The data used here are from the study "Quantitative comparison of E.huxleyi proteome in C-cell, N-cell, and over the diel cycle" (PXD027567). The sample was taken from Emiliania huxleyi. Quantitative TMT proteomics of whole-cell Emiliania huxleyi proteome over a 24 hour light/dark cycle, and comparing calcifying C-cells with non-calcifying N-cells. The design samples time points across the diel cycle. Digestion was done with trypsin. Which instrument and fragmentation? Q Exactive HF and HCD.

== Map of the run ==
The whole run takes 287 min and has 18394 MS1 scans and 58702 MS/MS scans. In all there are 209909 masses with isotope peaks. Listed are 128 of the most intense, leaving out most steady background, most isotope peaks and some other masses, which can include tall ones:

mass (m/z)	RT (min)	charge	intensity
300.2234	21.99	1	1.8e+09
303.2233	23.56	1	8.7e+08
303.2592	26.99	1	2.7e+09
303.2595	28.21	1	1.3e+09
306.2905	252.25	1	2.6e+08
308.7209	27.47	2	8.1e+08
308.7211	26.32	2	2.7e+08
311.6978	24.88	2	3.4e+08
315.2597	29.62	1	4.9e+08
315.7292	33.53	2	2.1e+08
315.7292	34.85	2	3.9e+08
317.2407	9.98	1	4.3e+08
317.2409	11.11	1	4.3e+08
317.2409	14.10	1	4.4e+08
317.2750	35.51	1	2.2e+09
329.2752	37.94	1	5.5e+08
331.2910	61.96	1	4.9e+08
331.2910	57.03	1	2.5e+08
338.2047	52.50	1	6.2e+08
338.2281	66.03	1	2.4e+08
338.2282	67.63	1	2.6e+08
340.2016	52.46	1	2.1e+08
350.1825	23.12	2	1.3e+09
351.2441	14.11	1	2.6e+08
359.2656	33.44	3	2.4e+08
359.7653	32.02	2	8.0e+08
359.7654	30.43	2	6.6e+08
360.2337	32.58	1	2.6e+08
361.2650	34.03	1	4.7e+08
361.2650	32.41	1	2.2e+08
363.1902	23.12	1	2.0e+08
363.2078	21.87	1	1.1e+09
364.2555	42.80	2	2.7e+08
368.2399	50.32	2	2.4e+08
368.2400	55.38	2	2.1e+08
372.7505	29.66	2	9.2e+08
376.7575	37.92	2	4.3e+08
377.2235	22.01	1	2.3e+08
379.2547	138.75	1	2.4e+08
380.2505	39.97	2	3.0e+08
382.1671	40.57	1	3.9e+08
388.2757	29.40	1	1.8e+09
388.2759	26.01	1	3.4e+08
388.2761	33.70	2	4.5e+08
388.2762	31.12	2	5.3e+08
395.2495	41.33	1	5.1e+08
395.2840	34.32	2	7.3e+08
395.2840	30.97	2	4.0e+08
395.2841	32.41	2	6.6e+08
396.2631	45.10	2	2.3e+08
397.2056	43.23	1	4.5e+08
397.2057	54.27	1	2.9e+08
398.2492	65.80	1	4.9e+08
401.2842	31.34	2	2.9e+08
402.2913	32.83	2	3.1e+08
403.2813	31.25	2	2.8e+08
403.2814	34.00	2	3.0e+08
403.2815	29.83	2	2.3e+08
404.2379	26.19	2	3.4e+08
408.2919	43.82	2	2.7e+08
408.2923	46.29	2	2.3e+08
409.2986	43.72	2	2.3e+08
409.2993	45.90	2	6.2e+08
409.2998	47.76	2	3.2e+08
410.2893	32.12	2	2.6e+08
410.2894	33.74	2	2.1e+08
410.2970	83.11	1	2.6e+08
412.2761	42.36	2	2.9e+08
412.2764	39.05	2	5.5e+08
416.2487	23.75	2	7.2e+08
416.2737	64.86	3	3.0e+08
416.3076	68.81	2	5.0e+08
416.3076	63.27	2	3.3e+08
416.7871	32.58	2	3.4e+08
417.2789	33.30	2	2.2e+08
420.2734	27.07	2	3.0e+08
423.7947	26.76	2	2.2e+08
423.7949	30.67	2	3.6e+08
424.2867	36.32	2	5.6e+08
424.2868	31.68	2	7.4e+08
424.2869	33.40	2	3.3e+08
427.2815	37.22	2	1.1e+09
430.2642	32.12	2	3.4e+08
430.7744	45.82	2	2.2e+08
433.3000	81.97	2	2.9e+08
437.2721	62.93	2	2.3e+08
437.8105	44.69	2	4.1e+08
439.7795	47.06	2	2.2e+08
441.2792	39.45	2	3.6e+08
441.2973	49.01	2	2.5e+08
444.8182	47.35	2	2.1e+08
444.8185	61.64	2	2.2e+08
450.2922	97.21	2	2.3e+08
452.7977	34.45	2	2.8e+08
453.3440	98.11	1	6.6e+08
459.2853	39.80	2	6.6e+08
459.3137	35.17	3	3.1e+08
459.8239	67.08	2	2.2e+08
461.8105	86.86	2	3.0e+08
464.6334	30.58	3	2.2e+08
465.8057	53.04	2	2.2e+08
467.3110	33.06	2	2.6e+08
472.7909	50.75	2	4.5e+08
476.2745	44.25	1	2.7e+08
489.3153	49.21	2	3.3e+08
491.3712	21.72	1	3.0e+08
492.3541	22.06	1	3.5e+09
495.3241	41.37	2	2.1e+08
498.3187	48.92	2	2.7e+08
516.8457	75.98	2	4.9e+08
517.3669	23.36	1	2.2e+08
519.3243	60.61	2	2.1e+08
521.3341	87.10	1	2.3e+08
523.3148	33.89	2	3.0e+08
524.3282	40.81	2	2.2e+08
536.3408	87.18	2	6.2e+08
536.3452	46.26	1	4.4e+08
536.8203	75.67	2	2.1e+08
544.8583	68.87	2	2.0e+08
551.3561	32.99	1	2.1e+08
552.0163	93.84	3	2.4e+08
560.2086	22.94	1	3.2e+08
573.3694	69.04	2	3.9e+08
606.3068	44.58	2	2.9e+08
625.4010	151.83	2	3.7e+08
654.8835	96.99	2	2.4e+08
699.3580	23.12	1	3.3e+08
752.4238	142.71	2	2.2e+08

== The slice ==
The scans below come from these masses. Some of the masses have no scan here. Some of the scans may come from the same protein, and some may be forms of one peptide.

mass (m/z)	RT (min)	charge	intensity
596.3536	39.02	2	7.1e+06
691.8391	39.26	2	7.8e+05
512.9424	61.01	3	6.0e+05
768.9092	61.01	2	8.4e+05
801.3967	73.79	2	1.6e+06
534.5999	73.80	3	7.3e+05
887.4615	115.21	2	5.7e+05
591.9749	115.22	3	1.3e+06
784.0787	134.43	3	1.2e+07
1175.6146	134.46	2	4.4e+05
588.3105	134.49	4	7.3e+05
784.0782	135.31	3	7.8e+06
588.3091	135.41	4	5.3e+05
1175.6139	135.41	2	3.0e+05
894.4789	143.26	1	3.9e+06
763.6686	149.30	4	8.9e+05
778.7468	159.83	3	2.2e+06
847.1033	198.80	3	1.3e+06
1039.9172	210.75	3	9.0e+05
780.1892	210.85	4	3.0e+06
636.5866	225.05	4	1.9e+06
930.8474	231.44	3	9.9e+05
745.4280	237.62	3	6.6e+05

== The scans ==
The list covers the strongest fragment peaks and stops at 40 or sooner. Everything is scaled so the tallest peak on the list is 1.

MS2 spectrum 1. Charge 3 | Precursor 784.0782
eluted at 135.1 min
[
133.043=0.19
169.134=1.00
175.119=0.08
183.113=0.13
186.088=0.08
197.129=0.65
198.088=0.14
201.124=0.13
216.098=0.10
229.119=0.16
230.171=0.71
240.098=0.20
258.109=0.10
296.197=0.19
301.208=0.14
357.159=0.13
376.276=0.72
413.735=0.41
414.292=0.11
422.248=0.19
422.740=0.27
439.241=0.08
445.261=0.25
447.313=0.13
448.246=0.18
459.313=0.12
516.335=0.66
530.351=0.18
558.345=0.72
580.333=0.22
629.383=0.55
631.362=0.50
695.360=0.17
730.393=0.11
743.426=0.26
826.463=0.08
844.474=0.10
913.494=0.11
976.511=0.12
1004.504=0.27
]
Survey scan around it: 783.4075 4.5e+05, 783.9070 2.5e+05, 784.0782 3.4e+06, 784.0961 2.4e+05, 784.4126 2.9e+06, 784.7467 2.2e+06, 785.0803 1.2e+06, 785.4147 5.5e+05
Proposed peptide: (+229.16)-GTGLANTC(+57.02)PVVEQVDGM(+15.99)K(+229.16) (0.99)
From: Oxygen-evolving enhancer protein 1 of photosystem II (PSBO_2, R1D369)
Fragment annotation:
[
133.043=0.19 Imm-C(cam)
169.134=1.00 ?
175.119=0.08 ?
183.113=0.13 ?
186.088=0.08 ?
197.129=0.65 ?
198.088=0.14 ?
201.124=0.13 ?
216.098=0.10 ?
229.119=0.16 ?
230.171=0.71 whole tag
240.098=0.20 ?
258.109=0.10 ?
296.197=0.19 int PVV
301.208=0.14 ?
357.159=0.13 int C(+57.02)PV
376.276=0.72 y1
413.735=0.41 ?
414.292=0.11 ?
422.248=0.19 ?
422.740=0.27 ?
439.241=0.08 ?
445.261=0.25 b3
447.313=0.13 ?
448.246=0.18 ?
459.313=0.12 y2-CH4SO
516.335=0.66 y3-CH4SO
530.351=0.18 a4
558.345=0.72 b4
580.333=0.22 y3
629.383=0.55 b5
631.362=0.50 y4-CH4SO
695.360=0.17 y4
730.393=0.11 ?
743.426=0.26 b6
826.463=0.08 b7-H2O
844.474=0.10 b7
913.494=0.11 ?
976.511=0.12 a8
1004.504=0.27 b8
]

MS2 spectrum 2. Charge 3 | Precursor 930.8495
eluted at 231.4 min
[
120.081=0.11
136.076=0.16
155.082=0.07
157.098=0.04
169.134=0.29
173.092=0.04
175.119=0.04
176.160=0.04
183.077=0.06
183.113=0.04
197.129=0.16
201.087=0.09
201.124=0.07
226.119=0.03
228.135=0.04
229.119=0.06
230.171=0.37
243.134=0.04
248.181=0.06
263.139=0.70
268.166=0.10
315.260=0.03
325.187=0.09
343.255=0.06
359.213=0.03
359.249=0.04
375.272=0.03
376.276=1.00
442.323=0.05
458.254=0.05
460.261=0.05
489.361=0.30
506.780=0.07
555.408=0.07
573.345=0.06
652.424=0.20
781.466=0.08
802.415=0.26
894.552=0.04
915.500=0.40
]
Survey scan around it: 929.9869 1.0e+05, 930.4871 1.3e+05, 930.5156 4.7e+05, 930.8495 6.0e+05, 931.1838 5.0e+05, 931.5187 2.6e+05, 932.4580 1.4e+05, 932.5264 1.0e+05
Proposed peptide: (+229.16)-ETIGGDLPVAGVEAELDIEYIK(+229.16) with an M+1 precursor (0.90)
From: Peptidase S53 domain-containing protein (EMIHUDRAFT_441704, R1FIA0)
Fragment annotation:
[
120.081=0.11 ?
136.076=0.16 Imm-Y
155.082=0.07 ?
157.098=0.04 int GV
169.134=0.29 int PV-CO
173.092=0.04 int EA-CO
175.119=0.04 ?
176.160=0.04 ?
183.077=0.06 int EA-H2O
183.113=0.04 ?
197.129=0.16 int PV
201.087=0.09 int EA
201.124=0.07 int DL-CO
226.119=0.03 ?
228.135=0.04 int IGG
229.119=0.06 int DL
230.171=0.37 whole tag
243.134=0.04 int EL
248.181=0.06 ?
263.139=0.70 ?
268.166=0.10 int PVA
315.260=0.03 ?
325.187=0.09 int PVAG
343.255=0.06 ?
359.213=0.03 b1
359.249=0.04 y1-NH3
375.272=0.03 ?
376.276=1.00 y1
442.323=0.05 ?
458.254=0.05 ?
460.261=0.05 b2
489.361=0.30 y2
506.780=0.07 ?
555.408=0.07 ?
573.345=0.06 b3
652.424=0.20 y3
781.466=0.08 y4
802.415=0.26 b6
894.552=0.04 y5
915.500=0.40 b7
]

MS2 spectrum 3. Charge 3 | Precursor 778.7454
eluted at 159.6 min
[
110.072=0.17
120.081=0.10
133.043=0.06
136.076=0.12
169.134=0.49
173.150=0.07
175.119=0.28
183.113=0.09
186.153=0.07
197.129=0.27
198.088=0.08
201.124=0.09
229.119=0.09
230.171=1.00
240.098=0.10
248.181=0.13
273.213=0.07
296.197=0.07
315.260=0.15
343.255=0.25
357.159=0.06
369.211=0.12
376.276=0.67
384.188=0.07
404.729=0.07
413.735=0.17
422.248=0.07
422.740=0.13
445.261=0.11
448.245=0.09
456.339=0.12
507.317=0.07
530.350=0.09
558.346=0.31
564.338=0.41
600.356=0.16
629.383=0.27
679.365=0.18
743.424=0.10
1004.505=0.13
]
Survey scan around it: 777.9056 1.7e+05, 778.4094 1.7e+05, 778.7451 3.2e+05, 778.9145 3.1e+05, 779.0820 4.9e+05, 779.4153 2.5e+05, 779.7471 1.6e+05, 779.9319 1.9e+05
Compared with scan 1, the neutral mass is about 16.00 Da lighter. The peaks in common include that scan's b3, b4, b5, b6, b8 and y1. Moved by the same mass: that scan's y3 to 564.34, y4 to 679.37.
Proposed peptide: (+229.16)-GTGLANTC(+57.02)PVVEQVDGMK(+229.16) (0.99)
From: Oxygen-evolving enhancer protein 1 of photosystem II (PSBO_2, R1D369)
Fragment annotation:
[
110.072=0.17 ?
120.081=0.10 ?
133.043=0.06 Imm-C(cam)
136.076=0.12 ?
169.134=0.49 ?
173.150=0.07 ?
175.119=0.28 ?
183.113=0.09 ?
186.153=0.07 ?
197.129=0.27 ?
198.088=0.08 ?
201.124=0.09 ?
229.119=0.09 ?
230.171=1.00 whole tag
240.098=0.10 ?
248.181=0.13 ?
273.213=0.07 ?
296.197=0.07 int PVV
315.260=0.15 ?
343.255=0.25 ?
357.159=0.06 int C(+57.02)PV
369.211=0.12 ?
376.276=0.67 y1
384.188=0.07 ?
404.729=0.07 ?
413.735=0.17 ?
422.248=0.07 ?
422.740=0.13 ?
445.261=0.11 b3
448.245=0.09 ?
456.339=0.12 ?
507.317=0.07 y2
530.350=0.09 a4
558.346=0.31 b4
564.338=0.41 y3
600.356=0.16 ?
629.383=0.27 b5
679.365=0.18 y4
743.424=0.10 b6
1004.505=0.13 b8
]

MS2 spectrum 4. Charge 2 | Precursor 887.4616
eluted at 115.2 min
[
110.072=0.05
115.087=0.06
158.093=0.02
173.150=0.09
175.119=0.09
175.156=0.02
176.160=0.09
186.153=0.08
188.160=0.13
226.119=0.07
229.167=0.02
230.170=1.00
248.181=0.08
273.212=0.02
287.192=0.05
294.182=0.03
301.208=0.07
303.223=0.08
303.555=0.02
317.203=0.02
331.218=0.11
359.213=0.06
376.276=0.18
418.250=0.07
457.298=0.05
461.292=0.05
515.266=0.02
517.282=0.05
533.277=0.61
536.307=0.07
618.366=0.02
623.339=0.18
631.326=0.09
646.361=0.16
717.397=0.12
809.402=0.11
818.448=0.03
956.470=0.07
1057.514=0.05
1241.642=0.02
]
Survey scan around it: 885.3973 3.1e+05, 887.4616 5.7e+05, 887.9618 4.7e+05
Proposed peptide: (+229.16)-TSDLATFGESC(+57.02)K(+229.16) (0.99)
From: Peptidase S53 domain-containing protein (EMIHUDRAFT_441704, R1FIA0)
Fragment annotation:
[
110.072=0.05 ?
115.087=0.06 ?
158.093=0.02 ?
173.150=0.09 ?
175.119=0.09 ?
175.156=0.02 ?
176.160=0.09 ?
186.153=0.08 ?
188.160=0.13 ?
226.119=0.07 ?
229.167=0.02 ?
230.170=1.00 whole tag
248.181=0.08 ?
273.212=0.02 ?
287.192=0.05 ?
294.182=0.03 ?
301.208=0.07 ?
303.223=0.08 a1
303.555=0.02 ?
317.203=0.02 ?
331.218=0.11 b1
359.213=0.06 ?
376.276=0.18 y1
418.250=0.07 b2
457.298=0.05 ?
461.292=0.05 ?
515.266=0.02 b3-H2O
517.282=0.05 ?
533.277=0.61 b3
536.307=0.07 y2
618.366=0.02 a4
623.339=0.18 y3
631.326=0.09 ?
646.361=0.16 b4
717.397=0.12 b5
809.402=0.11 y5
818.448=0.03 b6
956.470=0.07 y6
1057.514=0.05 y7
1241.642=0.02 y9
]

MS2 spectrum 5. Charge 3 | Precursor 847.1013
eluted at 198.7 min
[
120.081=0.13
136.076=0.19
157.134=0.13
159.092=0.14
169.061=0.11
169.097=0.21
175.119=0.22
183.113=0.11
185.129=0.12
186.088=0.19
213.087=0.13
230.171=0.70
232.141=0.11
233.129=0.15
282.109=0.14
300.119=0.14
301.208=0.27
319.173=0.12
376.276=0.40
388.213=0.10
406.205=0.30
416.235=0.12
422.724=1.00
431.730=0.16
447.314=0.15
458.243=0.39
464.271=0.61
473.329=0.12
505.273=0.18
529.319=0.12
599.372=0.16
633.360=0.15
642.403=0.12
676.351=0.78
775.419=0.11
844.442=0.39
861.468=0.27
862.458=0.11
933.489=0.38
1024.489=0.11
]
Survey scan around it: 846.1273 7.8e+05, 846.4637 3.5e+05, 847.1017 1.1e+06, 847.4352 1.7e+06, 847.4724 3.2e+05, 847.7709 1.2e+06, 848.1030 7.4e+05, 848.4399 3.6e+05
Proposed peptide: (+229.16)-AYPDVSALAGQVNPYC(+57.02)VVSSGR (0.99)
From: Peptidase S53 domain-containing protein (EMIHUDRAFT_441704, R1FIA0)
Fragment annotation:
[
120.081=0.13 ?
136.076=0.19 Imm-Y
157.134=0.13 int AL-CO
159.092=0.14 ?
169.061=0.11 ?
169.097=0.21 ?
175.119=0.22 y1
183.113=0.11 ?
185.129=0.12 int AL
186.088=0.19 int GQ
213.087=0.13 int PD
230.171=0.70 whole tag
232.141=0.11 y2
233.129=0.15 ?
282.109=0.14 ?
300.119=0.14 ?
301.208=0.27 b1
319.173=0.12 y3
376.276=0.40 ?
388.213=0.10 ?
406.205=0.30 y4
416.235=0.12 ?
422.724=1.00 ?
431.730=0.16 ?
447.314=0.15 ?
458.243=0.39 ?
464.271=0.61 b2
473.329=0.12 ?
505.273=0.18 y5
529.319=0.12 ?
599.372=0.16 ?
633.360=0.15 ?
642.403=0.12 ?
676.351=0.78 b4
775.419=0.11 b5
844.442=0.39 b6-H2O
861.468=0.27 ?
862.458=0.11 b6
933.489=0.38 b7
1024.489=0.11 y9
]

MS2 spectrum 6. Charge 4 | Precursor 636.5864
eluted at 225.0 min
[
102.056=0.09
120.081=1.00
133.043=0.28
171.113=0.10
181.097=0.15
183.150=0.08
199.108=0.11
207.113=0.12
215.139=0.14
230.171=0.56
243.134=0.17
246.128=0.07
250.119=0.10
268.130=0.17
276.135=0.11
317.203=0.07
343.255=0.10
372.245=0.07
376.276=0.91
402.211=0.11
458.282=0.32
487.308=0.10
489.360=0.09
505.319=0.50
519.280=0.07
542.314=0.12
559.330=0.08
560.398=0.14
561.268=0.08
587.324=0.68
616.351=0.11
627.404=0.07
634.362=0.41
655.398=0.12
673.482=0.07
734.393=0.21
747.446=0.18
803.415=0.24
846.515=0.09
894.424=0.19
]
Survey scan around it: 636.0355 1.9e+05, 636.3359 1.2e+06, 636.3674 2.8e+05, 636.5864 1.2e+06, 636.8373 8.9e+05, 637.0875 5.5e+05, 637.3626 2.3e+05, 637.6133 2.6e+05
Proposed peptide: (+229.16)-IDEFC(+57.02)LEPTSFQVLEEK(+229.16) with an M+1 precursor (0.99)
From: Oxygen-evolving enhancer protein 1 of photosystem II (PSBO_2, R1D369)
Fragment annotation:
[
102.056=0.09 Imm-E
120.081=1.00 Imm-F
133.043=0.28 Imm-C(cam)
171.113=0.10 int PT-CO
181.097=0.15 int PT-H2O
183.150=0.08 ?
199.108=0.11 int PT
207.113=0.12 ?
215.139=0.14 int LE-CO
230.171=0.56 whole tag
243.134=0.17 int LE
246.128=0.07 ?
250.119=0.10 ?
268.130=0.17 ?
276.135=0.11 int FQ
317.203=0.07 ?
343.255=0.10 b1
372.245=0.07 ?
376.276=0.91 y1
402.211=0.11 ?
458.282=0.32 b2
487.308=0.10 y2-H2O
489.360=0.09 ?
505.319=0.50 y2
519.280=0.07 ?
542.314=0.12 ?
559.330=0.08 a3
560.398=0.14 ?
561.268=0.08 int PTSFQ
587.324=0.68 b3
616.351=0.11 y3-H2O
627.404=0.07 ?
634.362=0.41 y3
655.398=0.12 ?
673.482=0.07 ?
734.393=0.21 b4
747.446=0.18 y4
803.415=0.24 ?
846.515=0.09 y5
894.424=0.19 b5
]

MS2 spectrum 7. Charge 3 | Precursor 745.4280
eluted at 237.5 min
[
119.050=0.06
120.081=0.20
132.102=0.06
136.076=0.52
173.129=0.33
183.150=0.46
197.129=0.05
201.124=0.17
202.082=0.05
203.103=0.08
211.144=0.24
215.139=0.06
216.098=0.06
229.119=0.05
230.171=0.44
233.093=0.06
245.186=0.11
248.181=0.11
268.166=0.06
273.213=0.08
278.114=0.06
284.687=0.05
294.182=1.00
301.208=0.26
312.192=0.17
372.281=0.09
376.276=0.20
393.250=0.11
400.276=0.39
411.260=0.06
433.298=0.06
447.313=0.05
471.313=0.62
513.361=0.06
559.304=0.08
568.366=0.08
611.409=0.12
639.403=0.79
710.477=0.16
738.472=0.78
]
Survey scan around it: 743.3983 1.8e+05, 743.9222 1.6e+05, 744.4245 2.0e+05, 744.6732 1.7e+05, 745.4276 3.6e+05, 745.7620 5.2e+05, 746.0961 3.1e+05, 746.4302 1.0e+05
Proposed peptide: (+229.16)-AVAPAVPLTVVYNSQYSLL (0.90)
From: Peptidase S53 domain-containing protein (EMIHUDRAFT_441704, R1FIA0)
Fragment annotation:
[
119.050=0.06 ?
120.081=0.20 ?
132.102=0.06 y1
136.076=0.52 Imm-Y
173.129=0.33 int TV-CO
183.150=0.46 int PL-CO
197.129=0.05 int VP
201.124=0.17 int TV
202.082=0.05 int NS
203.103=0.08 ?
211.144=0.24 int PL
215.139=0.06 int LT
216.098=0.06 int SQ
229.119=0.05 ?
230.171=0.44 whole tag
233.093=0.06 ?
245.186=0.11 y2
248.181=0.11 ?
268.166=0.06 int VAP
273.213=0.08 a1
278.114=0.06 int YN
284.687=0.05 ?
294.182=1.00 int PLT-H2O
301.208=0.26 b1
312.192=0.17 int PLT
372.281=0.09 a2
376.276=0.20 ?
393.250=0.11 ?
400.276=0.39 b2
411.260=0.06 int VPLT
433.298=0.06 ?
447.313=0.05 ?
471.313=0.62 b3
513.361=0.06 ?
559.304=0.08 ?
568.366=0.08 b4
611.409=0.12 a5
639.403=0.79 b5
710.477=0.16 a6
738.472=0.78 b6
]

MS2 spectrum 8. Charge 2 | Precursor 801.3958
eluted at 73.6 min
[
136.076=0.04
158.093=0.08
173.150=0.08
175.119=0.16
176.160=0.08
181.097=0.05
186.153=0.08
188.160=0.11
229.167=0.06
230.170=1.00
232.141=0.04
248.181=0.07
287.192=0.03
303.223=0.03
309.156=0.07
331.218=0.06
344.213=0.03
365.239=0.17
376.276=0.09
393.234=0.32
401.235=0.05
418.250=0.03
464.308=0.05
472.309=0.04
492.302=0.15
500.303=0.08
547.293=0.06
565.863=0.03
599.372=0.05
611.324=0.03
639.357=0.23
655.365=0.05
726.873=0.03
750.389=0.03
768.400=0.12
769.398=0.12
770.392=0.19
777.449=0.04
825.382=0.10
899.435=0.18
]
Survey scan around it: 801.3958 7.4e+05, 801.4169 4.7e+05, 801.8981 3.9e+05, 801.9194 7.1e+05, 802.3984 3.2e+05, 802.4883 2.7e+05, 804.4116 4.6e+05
Proposed peptide: (+229.16)-YVYDEPM(+15.99)QVGR (0.99)
From: Uncharacterized protein (EMIHUDRAFT_118695, R1C4Q9)
Fragment annotation:
[
136.076=0.04 Imm-Y
158.093=0.08 y1-NH3
173.150=0.08 ?
175.119=0.16 y1
176.160=0.08 ?
181.097=0.05 ?
186.153=0.08 ?
188.160=0.11 ?
229.167=0.06 ?
230.170=1.00 whole tag
232.141=0.04 y2
248.181=0.07 ?
287.192=0.03 ?
303.223=0.03 ?
309.156=0.07 ?
331.218=0.06 ?
344.213=0.03 ?
365.239=0.17 a1
376.276=0.09 ?
393.234=0.32 b1
401.235=0.05 ?
418.250=0.03 ?
464.308=0.05 a2
472.309=0.04 ?
492.302=0.15 b2
500.303=0.08 ?
547.293=0.06 ?
565.863=0.03 ?
599.372=0.05 ?
611.324=0.03 ?
639.357=0.23 y6-CH4SO
655.365=0.05 b3
726.873=0.03 ?
750.389=0.03 ?
768.400=0.12 y7-CH4SO
769.398=0.12 prec-CH4SO++
770.392=0.19 b4
777.449=0.04 ?
825.382=0.10 ?
899.435=0.18 b5
]

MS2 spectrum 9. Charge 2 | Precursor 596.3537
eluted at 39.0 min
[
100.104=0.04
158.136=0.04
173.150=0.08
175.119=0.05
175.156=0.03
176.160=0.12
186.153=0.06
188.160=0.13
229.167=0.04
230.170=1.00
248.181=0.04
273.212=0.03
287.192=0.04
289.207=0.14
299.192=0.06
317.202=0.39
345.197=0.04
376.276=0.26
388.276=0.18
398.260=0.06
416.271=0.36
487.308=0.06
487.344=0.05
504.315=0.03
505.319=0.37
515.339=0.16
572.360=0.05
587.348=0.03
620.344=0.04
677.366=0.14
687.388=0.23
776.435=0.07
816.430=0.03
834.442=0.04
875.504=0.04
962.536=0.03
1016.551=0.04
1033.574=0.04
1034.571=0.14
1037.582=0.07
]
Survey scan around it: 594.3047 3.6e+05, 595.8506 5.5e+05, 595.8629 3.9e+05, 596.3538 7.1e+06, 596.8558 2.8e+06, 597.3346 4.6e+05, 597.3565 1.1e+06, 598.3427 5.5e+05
Proposed peptide: (+229.16)-SVVGDEK(+229.16) (0.99)
From: Peptidase S53 domain-containing protein (EMIHUDRAFT_441704, R1FIA0)
Fragment annotation:
[
100.104=0.04 ?
158.136=0.04 ?
173.150=0.08 ?
175.119=0.05 ?
175.156=0.03 ?
176.160=0.12 ?
186.153=0.06 ?
188.160=0.13 ?
229.167=0.04 ?
230.170=1.00 whole tag
248.181=0.04 ?
273.212=0.03 ?
287.192=0.04 ?
289.207=0.14 a1
299.192=0.06 ?
317.202=0.39 b1
345.197=0.04 ?
376.276=0.26 y1
388.276=0.18 a2
398.260=0.06 b2-H2O
416.271=0.36 b2
487.308=0.06 y2-H2O
487.344=0.05 a3
504.315=0.03 ?
505.319=0.37 y2
515.339=0.16 b3
572.360=0.05 b4
587.348=0.03 prec-H2O++
620.344=0.04 y3
677.366=0.14 y4
687.388=0.23 b5
776.435=0.07 y5
816.430=0.03 b6
834.442=0.04 ?
875.504=0.04 y6
962.536=0.03 ?
1016.551=0.04 ?
1033.574=0.04 ?
1034.571=0.14 ?
1037.582=0.07 ?
]

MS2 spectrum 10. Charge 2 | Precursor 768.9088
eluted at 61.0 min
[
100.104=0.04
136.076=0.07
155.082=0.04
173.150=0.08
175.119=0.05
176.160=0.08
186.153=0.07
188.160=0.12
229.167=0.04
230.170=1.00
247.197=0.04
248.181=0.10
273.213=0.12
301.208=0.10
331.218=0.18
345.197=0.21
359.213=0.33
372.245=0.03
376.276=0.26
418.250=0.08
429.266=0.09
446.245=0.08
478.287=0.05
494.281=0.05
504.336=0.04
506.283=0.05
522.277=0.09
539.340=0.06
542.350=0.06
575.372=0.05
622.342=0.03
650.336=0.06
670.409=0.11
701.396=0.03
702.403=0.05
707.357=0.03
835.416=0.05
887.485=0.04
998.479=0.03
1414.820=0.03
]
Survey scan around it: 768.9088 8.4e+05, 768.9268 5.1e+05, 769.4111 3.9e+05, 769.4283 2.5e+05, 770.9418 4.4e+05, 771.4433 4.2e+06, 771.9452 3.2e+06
Proposed peptide: (+229.16)-EYQGQYYK(+229.16) (0.99)
From: Peptidase S53 domain-containing protein (EMIHUDRAFT_441704, R1FIA0)
Fragment annotation:
[
100.104=0.04 ?
136.076=0.07 Imm-Y
155.082=0.04 ?
173.150=0.08 ?
175.119=0.05 ?
176.160=0.08 ?
186.153=0.07 ?
188.160=0.12 ?
229.167=0.04 ?
230.170=1.00 whole tag
247.197=0.04 ?
248.181=0.10 ?
273.213=0.12 ?
301.208=0.10 ?
331.218=0.18 a1
345.197=0.21 ?
359.213=0.33 b1
372.245=0.03 ?
376.276=0.26 y1
418.250=0.08 ?
429.266=0.09 ?
446.245=0.08 ?
478.287=0.05 ?
494.281=0.05 a2
504.336=0.04 ?
506.283=0.05 ?
522.277=0.09 b2
539.340=0.06 y2
542.350=0.06 ?
575.372=0.05 ?
622.342=0.03 a3
650.336=0.06 b3
670.409=0.11 ?
701.396=0.03 ?
702.403=0.05 y3
707.357=0.03 b4
835.416=0.05 b5
887.485=0.04 y5
998.479=0.03 b6
1414.820=0.03 ?
]

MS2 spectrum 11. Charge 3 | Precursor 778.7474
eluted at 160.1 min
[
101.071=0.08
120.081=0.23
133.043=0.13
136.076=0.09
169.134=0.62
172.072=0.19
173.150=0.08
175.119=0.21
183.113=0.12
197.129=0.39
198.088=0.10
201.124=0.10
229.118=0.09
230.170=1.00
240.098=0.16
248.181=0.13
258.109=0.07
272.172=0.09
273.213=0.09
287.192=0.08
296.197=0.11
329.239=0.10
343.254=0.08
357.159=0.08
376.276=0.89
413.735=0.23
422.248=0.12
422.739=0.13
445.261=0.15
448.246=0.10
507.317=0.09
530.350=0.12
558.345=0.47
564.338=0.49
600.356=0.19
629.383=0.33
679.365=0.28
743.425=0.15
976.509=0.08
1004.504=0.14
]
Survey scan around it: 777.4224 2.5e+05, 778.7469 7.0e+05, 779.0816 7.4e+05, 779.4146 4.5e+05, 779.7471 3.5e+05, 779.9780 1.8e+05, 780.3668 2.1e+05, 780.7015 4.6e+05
The same precursor as scan 3. Recurring here: that scan's b4, b5, b6, b8, y1, y2, y3 and y4.
Proposed peptide: (+229.16)-GTGLANTC(+57.02)PVVEQVDGMK(+229.16) (0.99)
From: Oxygen-evolving enhancer protein 1 of photosystem II (PSBO_2, R1D369)
Fragment annotation:
[
101.071=0.08 Imm-Q
120.081=0.23 ?
133.043=0.13 Imm-C(cam)
136.076=0.09 ?
169.134=0.62 ?
172.072=0.19 ?
173.150=0.08 ?
175.119=0.21 ?
183.113=0.12 ?
197.129=0.39 ?
198.088=0.10 ?
201.124=0.10 ?
229.118=0.09 ?
230.170=1.00 whole tag
240.098=0.16 ?
248.181=0.13 ?
258.109=0.07 ?
272.172=0.09 ?
273.213=0.09 ?
287.192=0.08 b1
296.197=0.11 int PVV
329.239=0.10 ?
343.254=0.08 ?
357.159=0.08 int C(+57.02)PV
376.276=0.89 y1
413.735=0.23 ?
422.248=0.12 ?
422.739=0.13 ?
445.261=0.15 b3
448.246=0.10 ?
507.317=0.09 y2
530.350=0.12 a4
558.345=0.47 b4
564.338=0.49 y3
600.356=0.19 ?
629.383=0.33 b5
679.365=0.28 y4
743.425=0.15 b6
976.509=0.08 a8
1004.504=0.14 b8
]

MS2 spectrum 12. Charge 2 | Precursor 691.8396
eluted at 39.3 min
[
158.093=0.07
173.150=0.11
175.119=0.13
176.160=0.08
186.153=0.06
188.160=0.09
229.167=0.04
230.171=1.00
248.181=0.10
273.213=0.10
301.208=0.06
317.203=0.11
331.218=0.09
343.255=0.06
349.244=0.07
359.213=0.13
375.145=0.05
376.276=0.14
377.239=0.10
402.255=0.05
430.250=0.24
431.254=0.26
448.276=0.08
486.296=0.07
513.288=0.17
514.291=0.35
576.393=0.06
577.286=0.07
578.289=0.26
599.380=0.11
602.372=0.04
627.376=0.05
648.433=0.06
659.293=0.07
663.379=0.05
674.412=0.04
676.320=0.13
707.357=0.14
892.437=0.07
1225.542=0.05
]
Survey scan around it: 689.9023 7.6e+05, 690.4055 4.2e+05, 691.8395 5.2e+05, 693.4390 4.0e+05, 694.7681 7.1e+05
Proposed peptide: (+229.16)-FASGDQGVC(+57.02)GR (0.99)
From: Peptidase S53 domain-containing protein (EMIHUDRAFT_441704, R1FIA0)
Fragment annotation:
[
158.093=0.07 y1-NH3
173.150=0.11 ?
175.119=0.13 y1
176.160=0.08 ?
186.153=0.06 ?
188.160=0.09 ?
229.167=0.04 ?
230.171=1.00 whole tag
248.181=0.10 ?
273.213=0.10 ?
301.208=0.06 ?
317.203=0.11 ?
331.218=0.09 ?
343.255=0.06 ?
349.244=0.07 a1
359.213=0.13 ?
375.145=0.05 y3-NH3
376.276=0.14 ?
377.239=0.10 b1
402.255=0.05 ?
430.250=0.24 ?
431.254=0.26 ?
448.276=0.08 b2
486.296=0.07 ?
513.288=0.17 ?
514.291=0.35 ?
576.393=0.06 ?
577.286=0.07 ?
578.289=0.26 ?
599.380=0.11 ?
602.372=0.04 ?
627.376=0.05 ?
648.433=0.06 ?
659.293=0.07 y6-NH3
663.379=0.05 ?
674.412=0.04 ?
676.320=0.13 y6
707.357=0.14 b5
892.437=0.07 b7
1225.542=0.05 ?
]

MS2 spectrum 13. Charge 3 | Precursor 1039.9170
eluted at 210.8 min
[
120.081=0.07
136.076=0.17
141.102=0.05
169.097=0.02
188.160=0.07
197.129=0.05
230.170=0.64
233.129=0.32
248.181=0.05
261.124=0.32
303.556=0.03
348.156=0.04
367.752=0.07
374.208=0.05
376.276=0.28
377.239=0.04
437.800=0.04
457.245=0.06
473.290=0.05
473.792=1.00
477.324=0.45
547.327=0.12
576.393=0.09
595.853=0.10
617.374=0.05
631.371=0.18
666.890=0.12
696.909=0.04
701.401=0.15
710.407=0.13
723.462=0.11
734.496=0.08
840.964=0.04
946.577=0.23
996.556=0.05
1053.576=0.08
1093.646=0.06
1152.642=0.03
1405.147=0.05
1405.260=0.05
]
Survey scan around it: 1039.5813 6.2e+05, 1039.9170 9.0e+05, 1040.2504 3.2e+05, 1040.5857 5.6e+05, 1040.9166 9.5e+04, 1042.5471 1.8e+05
Proposed peptide: (+229.16)-FK(+229.16)PDFPAASPYITAVGGTDFVTK(+229.16) with an M+1 precursor (0.99)
From: Peptidase S53 domain-containing protein (EMIHUDRAFT_441704, R1FIA0)
Fragment annotation:
[
120.081=0.07 Imm-F
136.076=0.17 Imm-Y
141.102=0.05 int PA-CO
169.097=0.02 int PA
188.160=0.07 ?
197.129=0.05 ?
230.170=0.64 whole tag
233.129=0.32 int PY-CO
248.181=0.05 ?
261.124=0.32 int PY
303.556=0.03 ?
348.156=0.04 int SPY
367.752=0.07 b2++
374.208=0.05 int PYI
376.276=0.28 y1
377.239=0.04 b1
437.800=0.04 ?
457.245=0.06 ?
473.290=0.05 ?
473.792=1.00 b4++
477.324=0.45 y2
547.327=0.12 b5++
576.393=0.09 y3
595.853=0.10 b6++
617.374=0.05 ?
631.371=0.18 b7++
666.890=0.12 b8++
696.909=0.04 ?
701.401=0.15 b9-H2O++
710.407=0.13 b9++
723.462=0.11 y4
734.496=0.08 b2
840.964=0.04 y14-NH3++
946.577=0.23 b4
996.556=0.05 y7
1053.576=0.08 y8
1093.646=0.06 b5
1152.642=0.03 y9
1405.147=0.05 ?
1405.260=0.05 ?
]

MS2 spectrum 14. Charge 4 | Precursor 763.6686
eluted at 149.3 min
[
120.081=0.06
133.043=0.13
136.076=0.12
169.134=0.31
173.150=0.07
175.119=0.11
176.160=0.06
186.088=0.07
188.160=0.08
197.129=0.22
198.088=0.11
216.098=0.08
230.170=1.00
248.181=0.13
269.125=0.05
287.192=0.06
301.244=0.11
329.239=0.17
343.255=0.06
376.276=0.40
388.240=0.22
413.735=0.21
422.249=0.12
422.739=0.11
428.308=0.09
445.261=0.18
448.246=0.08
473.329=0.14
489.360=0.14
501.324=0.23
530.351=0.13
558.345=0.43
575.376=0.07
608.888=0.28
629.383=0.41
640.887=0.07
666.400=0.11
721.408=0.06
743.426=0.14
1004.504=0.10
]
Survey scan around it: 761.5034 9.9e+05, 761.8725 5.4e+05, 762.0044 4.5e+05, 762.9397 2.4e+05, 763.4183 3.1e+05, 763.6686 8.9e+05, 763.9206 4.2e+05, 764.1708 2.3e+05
Proposed peptide: (+229.16)-GTGLANTC(+57.02)PVVEQVDGM(+15.99)K(+229.16)TEIK(+229.16) with an M+1 precursor (0.90)
From: Oxygen-evolving enhancer protein 1 of photosystem II (PSBO_2, R1D369)
Fragment annotation:
[
120.081=0.06 ?
133.043=0.13 Imm-C(cam)
136.076=0.12 ?
169.134=0.31 ?
173.150=0.07 ?
175.119=0.11 ?
176.160=0.06 ?
186.088=0.07 ?
188.160=0.08 ?
197.129=0.22 ?
198.088=0.11 ?
216.098=0.08 ?
230.170=1.00 whole tag
248.181=0.13 ?
269.125=0.05 ?
287.192=0.06 b1
301.244=0.11 ?
329.239=0.17 ?
343.255=0.06 ?
376.276=0.40 y1
388.240=0.22 b2
413.735=0.21 ?
422.249=0.12 ?
422.739=0.11 ?
428.308=0.09 ?
445.261=0.18 b3
448.246=0.08 ?
473.329=0.14 ?
489.360=0.14 y2
501.324=0.23 ?
530.351=0.13 a4
558.345=0.43 b4
575.376=0.07 ?
608.888=0.28 y7-CH4SO++
629.383=0.41 b5
640.887=0.07 y7++
666.400=0.11 ?
721.408=0.06 ?
743.426=0.14 b6
1004.504=0.10 b8
]

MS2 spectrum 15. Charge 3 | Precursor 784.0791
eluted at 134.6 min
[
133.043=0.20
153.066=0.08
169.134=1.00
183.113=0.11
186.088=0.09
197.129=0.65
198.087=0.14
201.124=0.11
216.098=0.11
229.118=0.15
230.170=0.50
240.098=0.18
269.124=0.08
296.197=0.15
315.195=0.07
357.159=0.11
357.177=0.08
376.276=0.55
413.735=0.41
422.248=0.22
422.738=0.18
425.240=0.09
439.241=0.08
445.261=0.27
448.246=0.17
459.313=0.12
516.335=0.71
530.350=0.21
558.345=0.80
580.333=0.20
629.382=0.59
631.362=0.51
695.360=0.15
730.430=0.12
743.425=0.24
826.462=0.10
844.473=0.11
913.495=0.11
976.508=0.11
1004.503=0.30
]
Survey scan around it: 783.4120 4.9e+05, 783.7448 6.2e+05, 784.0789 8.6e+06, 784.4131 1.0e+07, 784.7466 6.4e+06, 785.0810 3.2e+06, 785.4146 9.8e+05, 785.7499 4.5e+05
Same precursor as scan 1. Shared peaks include scan 1's b4, b5, b6, b7, b8, y1, y3 and y4.
Proposed peptide: (+229.16)-GTGLANTC(+57.02)PVVEQVDGM(+15.99)K(+229.16) (0.99)
From: Oxygen-evolving enhancer protein 1 of photosystem II (PSBO_2, R1D369)
Fragment annotation:
[
133.043=0.20 Imm-C(cam)
153.066=0.08 ?
169.134=1.00 ?
183.113=0.11 ?
186.088=0.09 ?
197.129=0.65 ?
198.087=0.14 ?
201.124=0.11 ?
216.098=0.11 ?
229.118=0.15 ?
230.170=0.50 whole tag
240.098=0.18 ?
269.124=0.08 ?
296.197=0.15 int PVV
315.195=0.07 ?
357.159=0.11 int C(+57.02)PV
357.177=0.08 int VEQ
376.276=0.55 y1
413.735=0.41 ?
422.248=0.22 ?
422.738=0.18 ?
425.240=0.09 int PVVE
439.241=0.08 ?
445.261=0.27 b3
448.246=0.17 ?
459.313=0.12 y2-CH4SO
516.335=0.71 y3-CH4SO
530.350=0.21 a4
558.345=0.80 b4
580.333=0.20 y3
629.382=0.59 b5
631.362=0.51 y4-CH4SO
695.360=0.15 y4
730.430=0.12 y5-CH4SO
743.425=0.24 b6
826.462=0.10 b7-H2O
844.473=0.11 b7
913.495=0.11 ?
976.508=0.11 a8
1004.503=0.30 b8
]

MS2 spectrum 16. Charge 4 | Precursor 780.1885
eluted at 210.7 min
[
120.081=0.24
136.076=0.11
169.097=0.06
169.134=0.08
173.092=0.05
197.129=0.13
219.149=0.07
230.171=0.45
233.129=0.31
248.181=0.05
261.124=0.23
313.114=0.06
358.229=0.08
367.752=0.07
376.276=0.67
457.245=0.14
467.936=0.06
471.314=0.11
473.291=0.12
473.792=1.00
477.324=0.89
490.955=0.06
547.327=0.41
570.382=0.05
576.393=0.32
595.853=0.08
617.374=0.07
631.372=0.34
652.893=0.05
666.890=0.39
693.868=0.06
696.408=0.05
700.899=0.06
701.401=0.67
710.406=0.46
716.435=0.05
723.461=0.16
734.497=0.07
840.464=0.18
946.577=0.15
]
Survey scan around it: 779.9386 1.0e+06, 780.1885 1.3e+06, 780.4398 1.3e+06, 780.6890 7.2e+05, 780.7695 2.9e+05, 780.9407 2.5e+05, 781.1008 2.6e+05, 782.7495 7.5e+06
Proposed peptide: (+229.16)-FK(+229.16)PDFPAASPYITAVGGTDFVTK(+229.16) with an M+1 precursor (0.99)
From: Peptidase S53 domain-containing protein (EMIHUDRAFT_441704, R1FIA0)
Fragment annotation:
[
120.081=0.24 Imm-F
136.076=0.11 Imm-Y
169.097=0.06 int PA
169.134=0.08 ?
173.092=0.05 int TA
197.129=0.13 ?
219.149=0.07 ?
230.171=0.45 whole tag
233.129=0.31 int PY-CO
248.181=0.05 ?
261.124=0.23 int PY
313.114=0.06 ?
358.229=0.08 ?
367.752=0.07 b2++
376.276=0.67 y1
457.245=0.14 ?
467.936=0.06 ?
471.314=0.11 ?
473.291=0.12 ?
473.792=1.00 b4++
477.324=0.89 y2
490.955=0.06 ?
547.327=0.41 b5++
570.382=0.05 ?
576.393=0.32 y3
595.853=0.08 b6++
617.374=0.07 ?
631.372=0.34 b7++
652.893=0.05 ?
666.890=0.39 b8++
693.868=0.06 ?
696.408=0.05 ?
700.899=0.06 ?
701.401=0.67 b9-H2O++
710.406=0.46 b9++
716.435=0.05 ?
723.461=0.16 y4
734.497=0.07 b2
840.464=0.18 b11++
946.577=0.15 b4
]

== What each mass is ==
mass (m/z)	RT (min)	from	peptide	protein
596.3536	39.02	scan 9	(+229.16)-SVVGDEK(+229.16)	Peptidase S53 domain-containing protein (R1FIA0)
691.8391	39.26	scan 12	(+229.16)-FASGDQGVC(+57.02)GR	Peptidase S53 domain-containing protein (R1FIA0)
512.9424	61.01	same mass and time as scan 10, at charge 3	(+229.16)-EYQGQYYK(+229.16)	Peptidase S53 domain-containing protein (R1FIA0)
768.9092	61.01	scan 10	(+229.16)-EYQGQYYK(+229.16)	Peptidase S53 domain-containing protein (R1FIA0)
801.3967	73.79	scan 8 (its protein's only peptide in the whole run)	(+229.16)-YVYDEPM(+15.99)QVGR	Uncharacterized protein (R1C4Q9) (rests on one peptide)
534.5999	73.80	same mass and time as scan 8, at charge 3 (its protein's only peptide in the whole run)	(+229.16)-YVYDEPM(+15.99)QVGR	Uncharacterized protein (R1C4Q9) (rests on one peptide)
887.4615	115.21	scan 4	(+229.16)-TSDLATFGESC(+57.02)K(+229.16)	Peptidase S53 domain-containing protein (R1FIA0)
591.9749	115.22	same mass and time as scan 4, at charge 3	(+229.16)-TSDLATFGESC(+57.02)K(+229.16)	Peptidase S53 domain-containing protein (R1FIA0)
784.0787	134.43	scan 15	(+229.16)-GTGLANTC(+57.02)PVVEQVDGM(+15.99)K(+229.16)	Oxygen-evolving enhancer protein 1 of photosystem II (R1D369)
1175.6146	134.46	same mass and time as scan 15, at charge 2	(+229.16)-GTGLANTC(+57.02)PVVEQVDGM(+15.99)K(+229.16)	Oxygen-evolving enhancer protein 1 of photosystem II (R1D369)
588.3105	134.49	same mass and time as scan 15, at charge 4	(+229.16)-GTGLANTC(+57.02)PVVEQVDGM(+15.99)K(+229.16)	Oxygen-evolving enhancer protein 1 of photosystem II (R1D369)
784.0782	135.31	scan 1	(+229.16)-GTGLANTC(+57.02)PVVEQVDGM(+15.99)K(+229.16)	Oxygen-evolving enhancer protein 1 of photosystem II (R1D369)
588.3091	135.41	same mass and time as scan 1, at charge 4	(+229.16)-GTGLANTC(+57.02)PVVEQVDGM(+15.99)K(+229.16)	Oxygen-evolving enhancer protein 1 of photosystem II (R1D369)
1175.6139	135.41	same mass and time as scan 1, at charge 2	(+229.16)-GTGLANTC(+57.02)PVVEQVDGM(+15.99)K(+229.16)	Oxygen-evolving enhancer protein 1 of photosystem II (R1D369)
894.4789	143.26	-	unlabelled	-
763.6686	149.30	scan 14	(+229.16)-GTGLANTC(+57.02)PVVEQVDGM(+15.99)K(+229.16)TEIK(+229.16) with an M+1 precursor	Oxygen-evolving enhancer protein 1 of photosystem II (R1D369)
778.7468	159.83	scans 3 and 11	(+229.16)-GTGLANTC(+57.02)PVVEQVDGMK(+229.16)	Oxygen-evolving enhancer protein 1 of photosystem II (R1D369)
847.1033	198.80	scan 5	(+229.16)-AYPDVSALAGQVNPYC(+57.02)VVSSGR	Peptidase S53 domain-containing protein (R1FIA0)
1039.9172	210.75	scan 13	(+229.16)-FK(+229.16)PDFPAASPYITAVGGTDFVTK(+229.16) with an M+1 precursor	Peptidase S53 domain-containing protein (R1FIA0)
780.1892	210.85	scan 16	(+229.16)-FK(+229.16)PDFPAASPYITAVGGTDFVTK(+229.16) with an M+1 precursor	Peptidase S53 domain-containing protein (R1FIA0)
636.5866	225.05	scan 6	(+229.16)-IDEFC(+57.02)LEPTSFQVLEEK(+229.16) with an M+1 precursor	Oxygen-evolving enhancer protein 1 of photosystem II (R1D369)
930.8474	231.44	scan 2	(+229.16)-ETIGGDLPVAGVEAELDIEYIK(+229.16) with an M+1 precursor	Peptidase S53 domain-containing protein (R1FIA0)
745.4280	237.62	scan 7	(+229.16)-AVAPAVPLTVVYNSQYSLL	Peptidase S53 domain-containing protein (R1FIA0)

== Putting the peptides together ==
- Scans 1, 3, 6, 11, 14 and 15: 3 peptides of Oxygen-evolving enhancer protein 1 of photosystem II (PSBO_2, R1D369). These scans cover residues 77-98 and 105-121 of its 314 residues.
- Scans 2, 4, 5, 7, 9, 10, 12, 13 and 16: 8 peptides of Peptidase S53 domain-containing protein (EMIHUDRAFT_441704, R1FIA0). These scans cover residues 126-145, 152-192, 244-254, 264-293 and 337-358 of its 449 residues.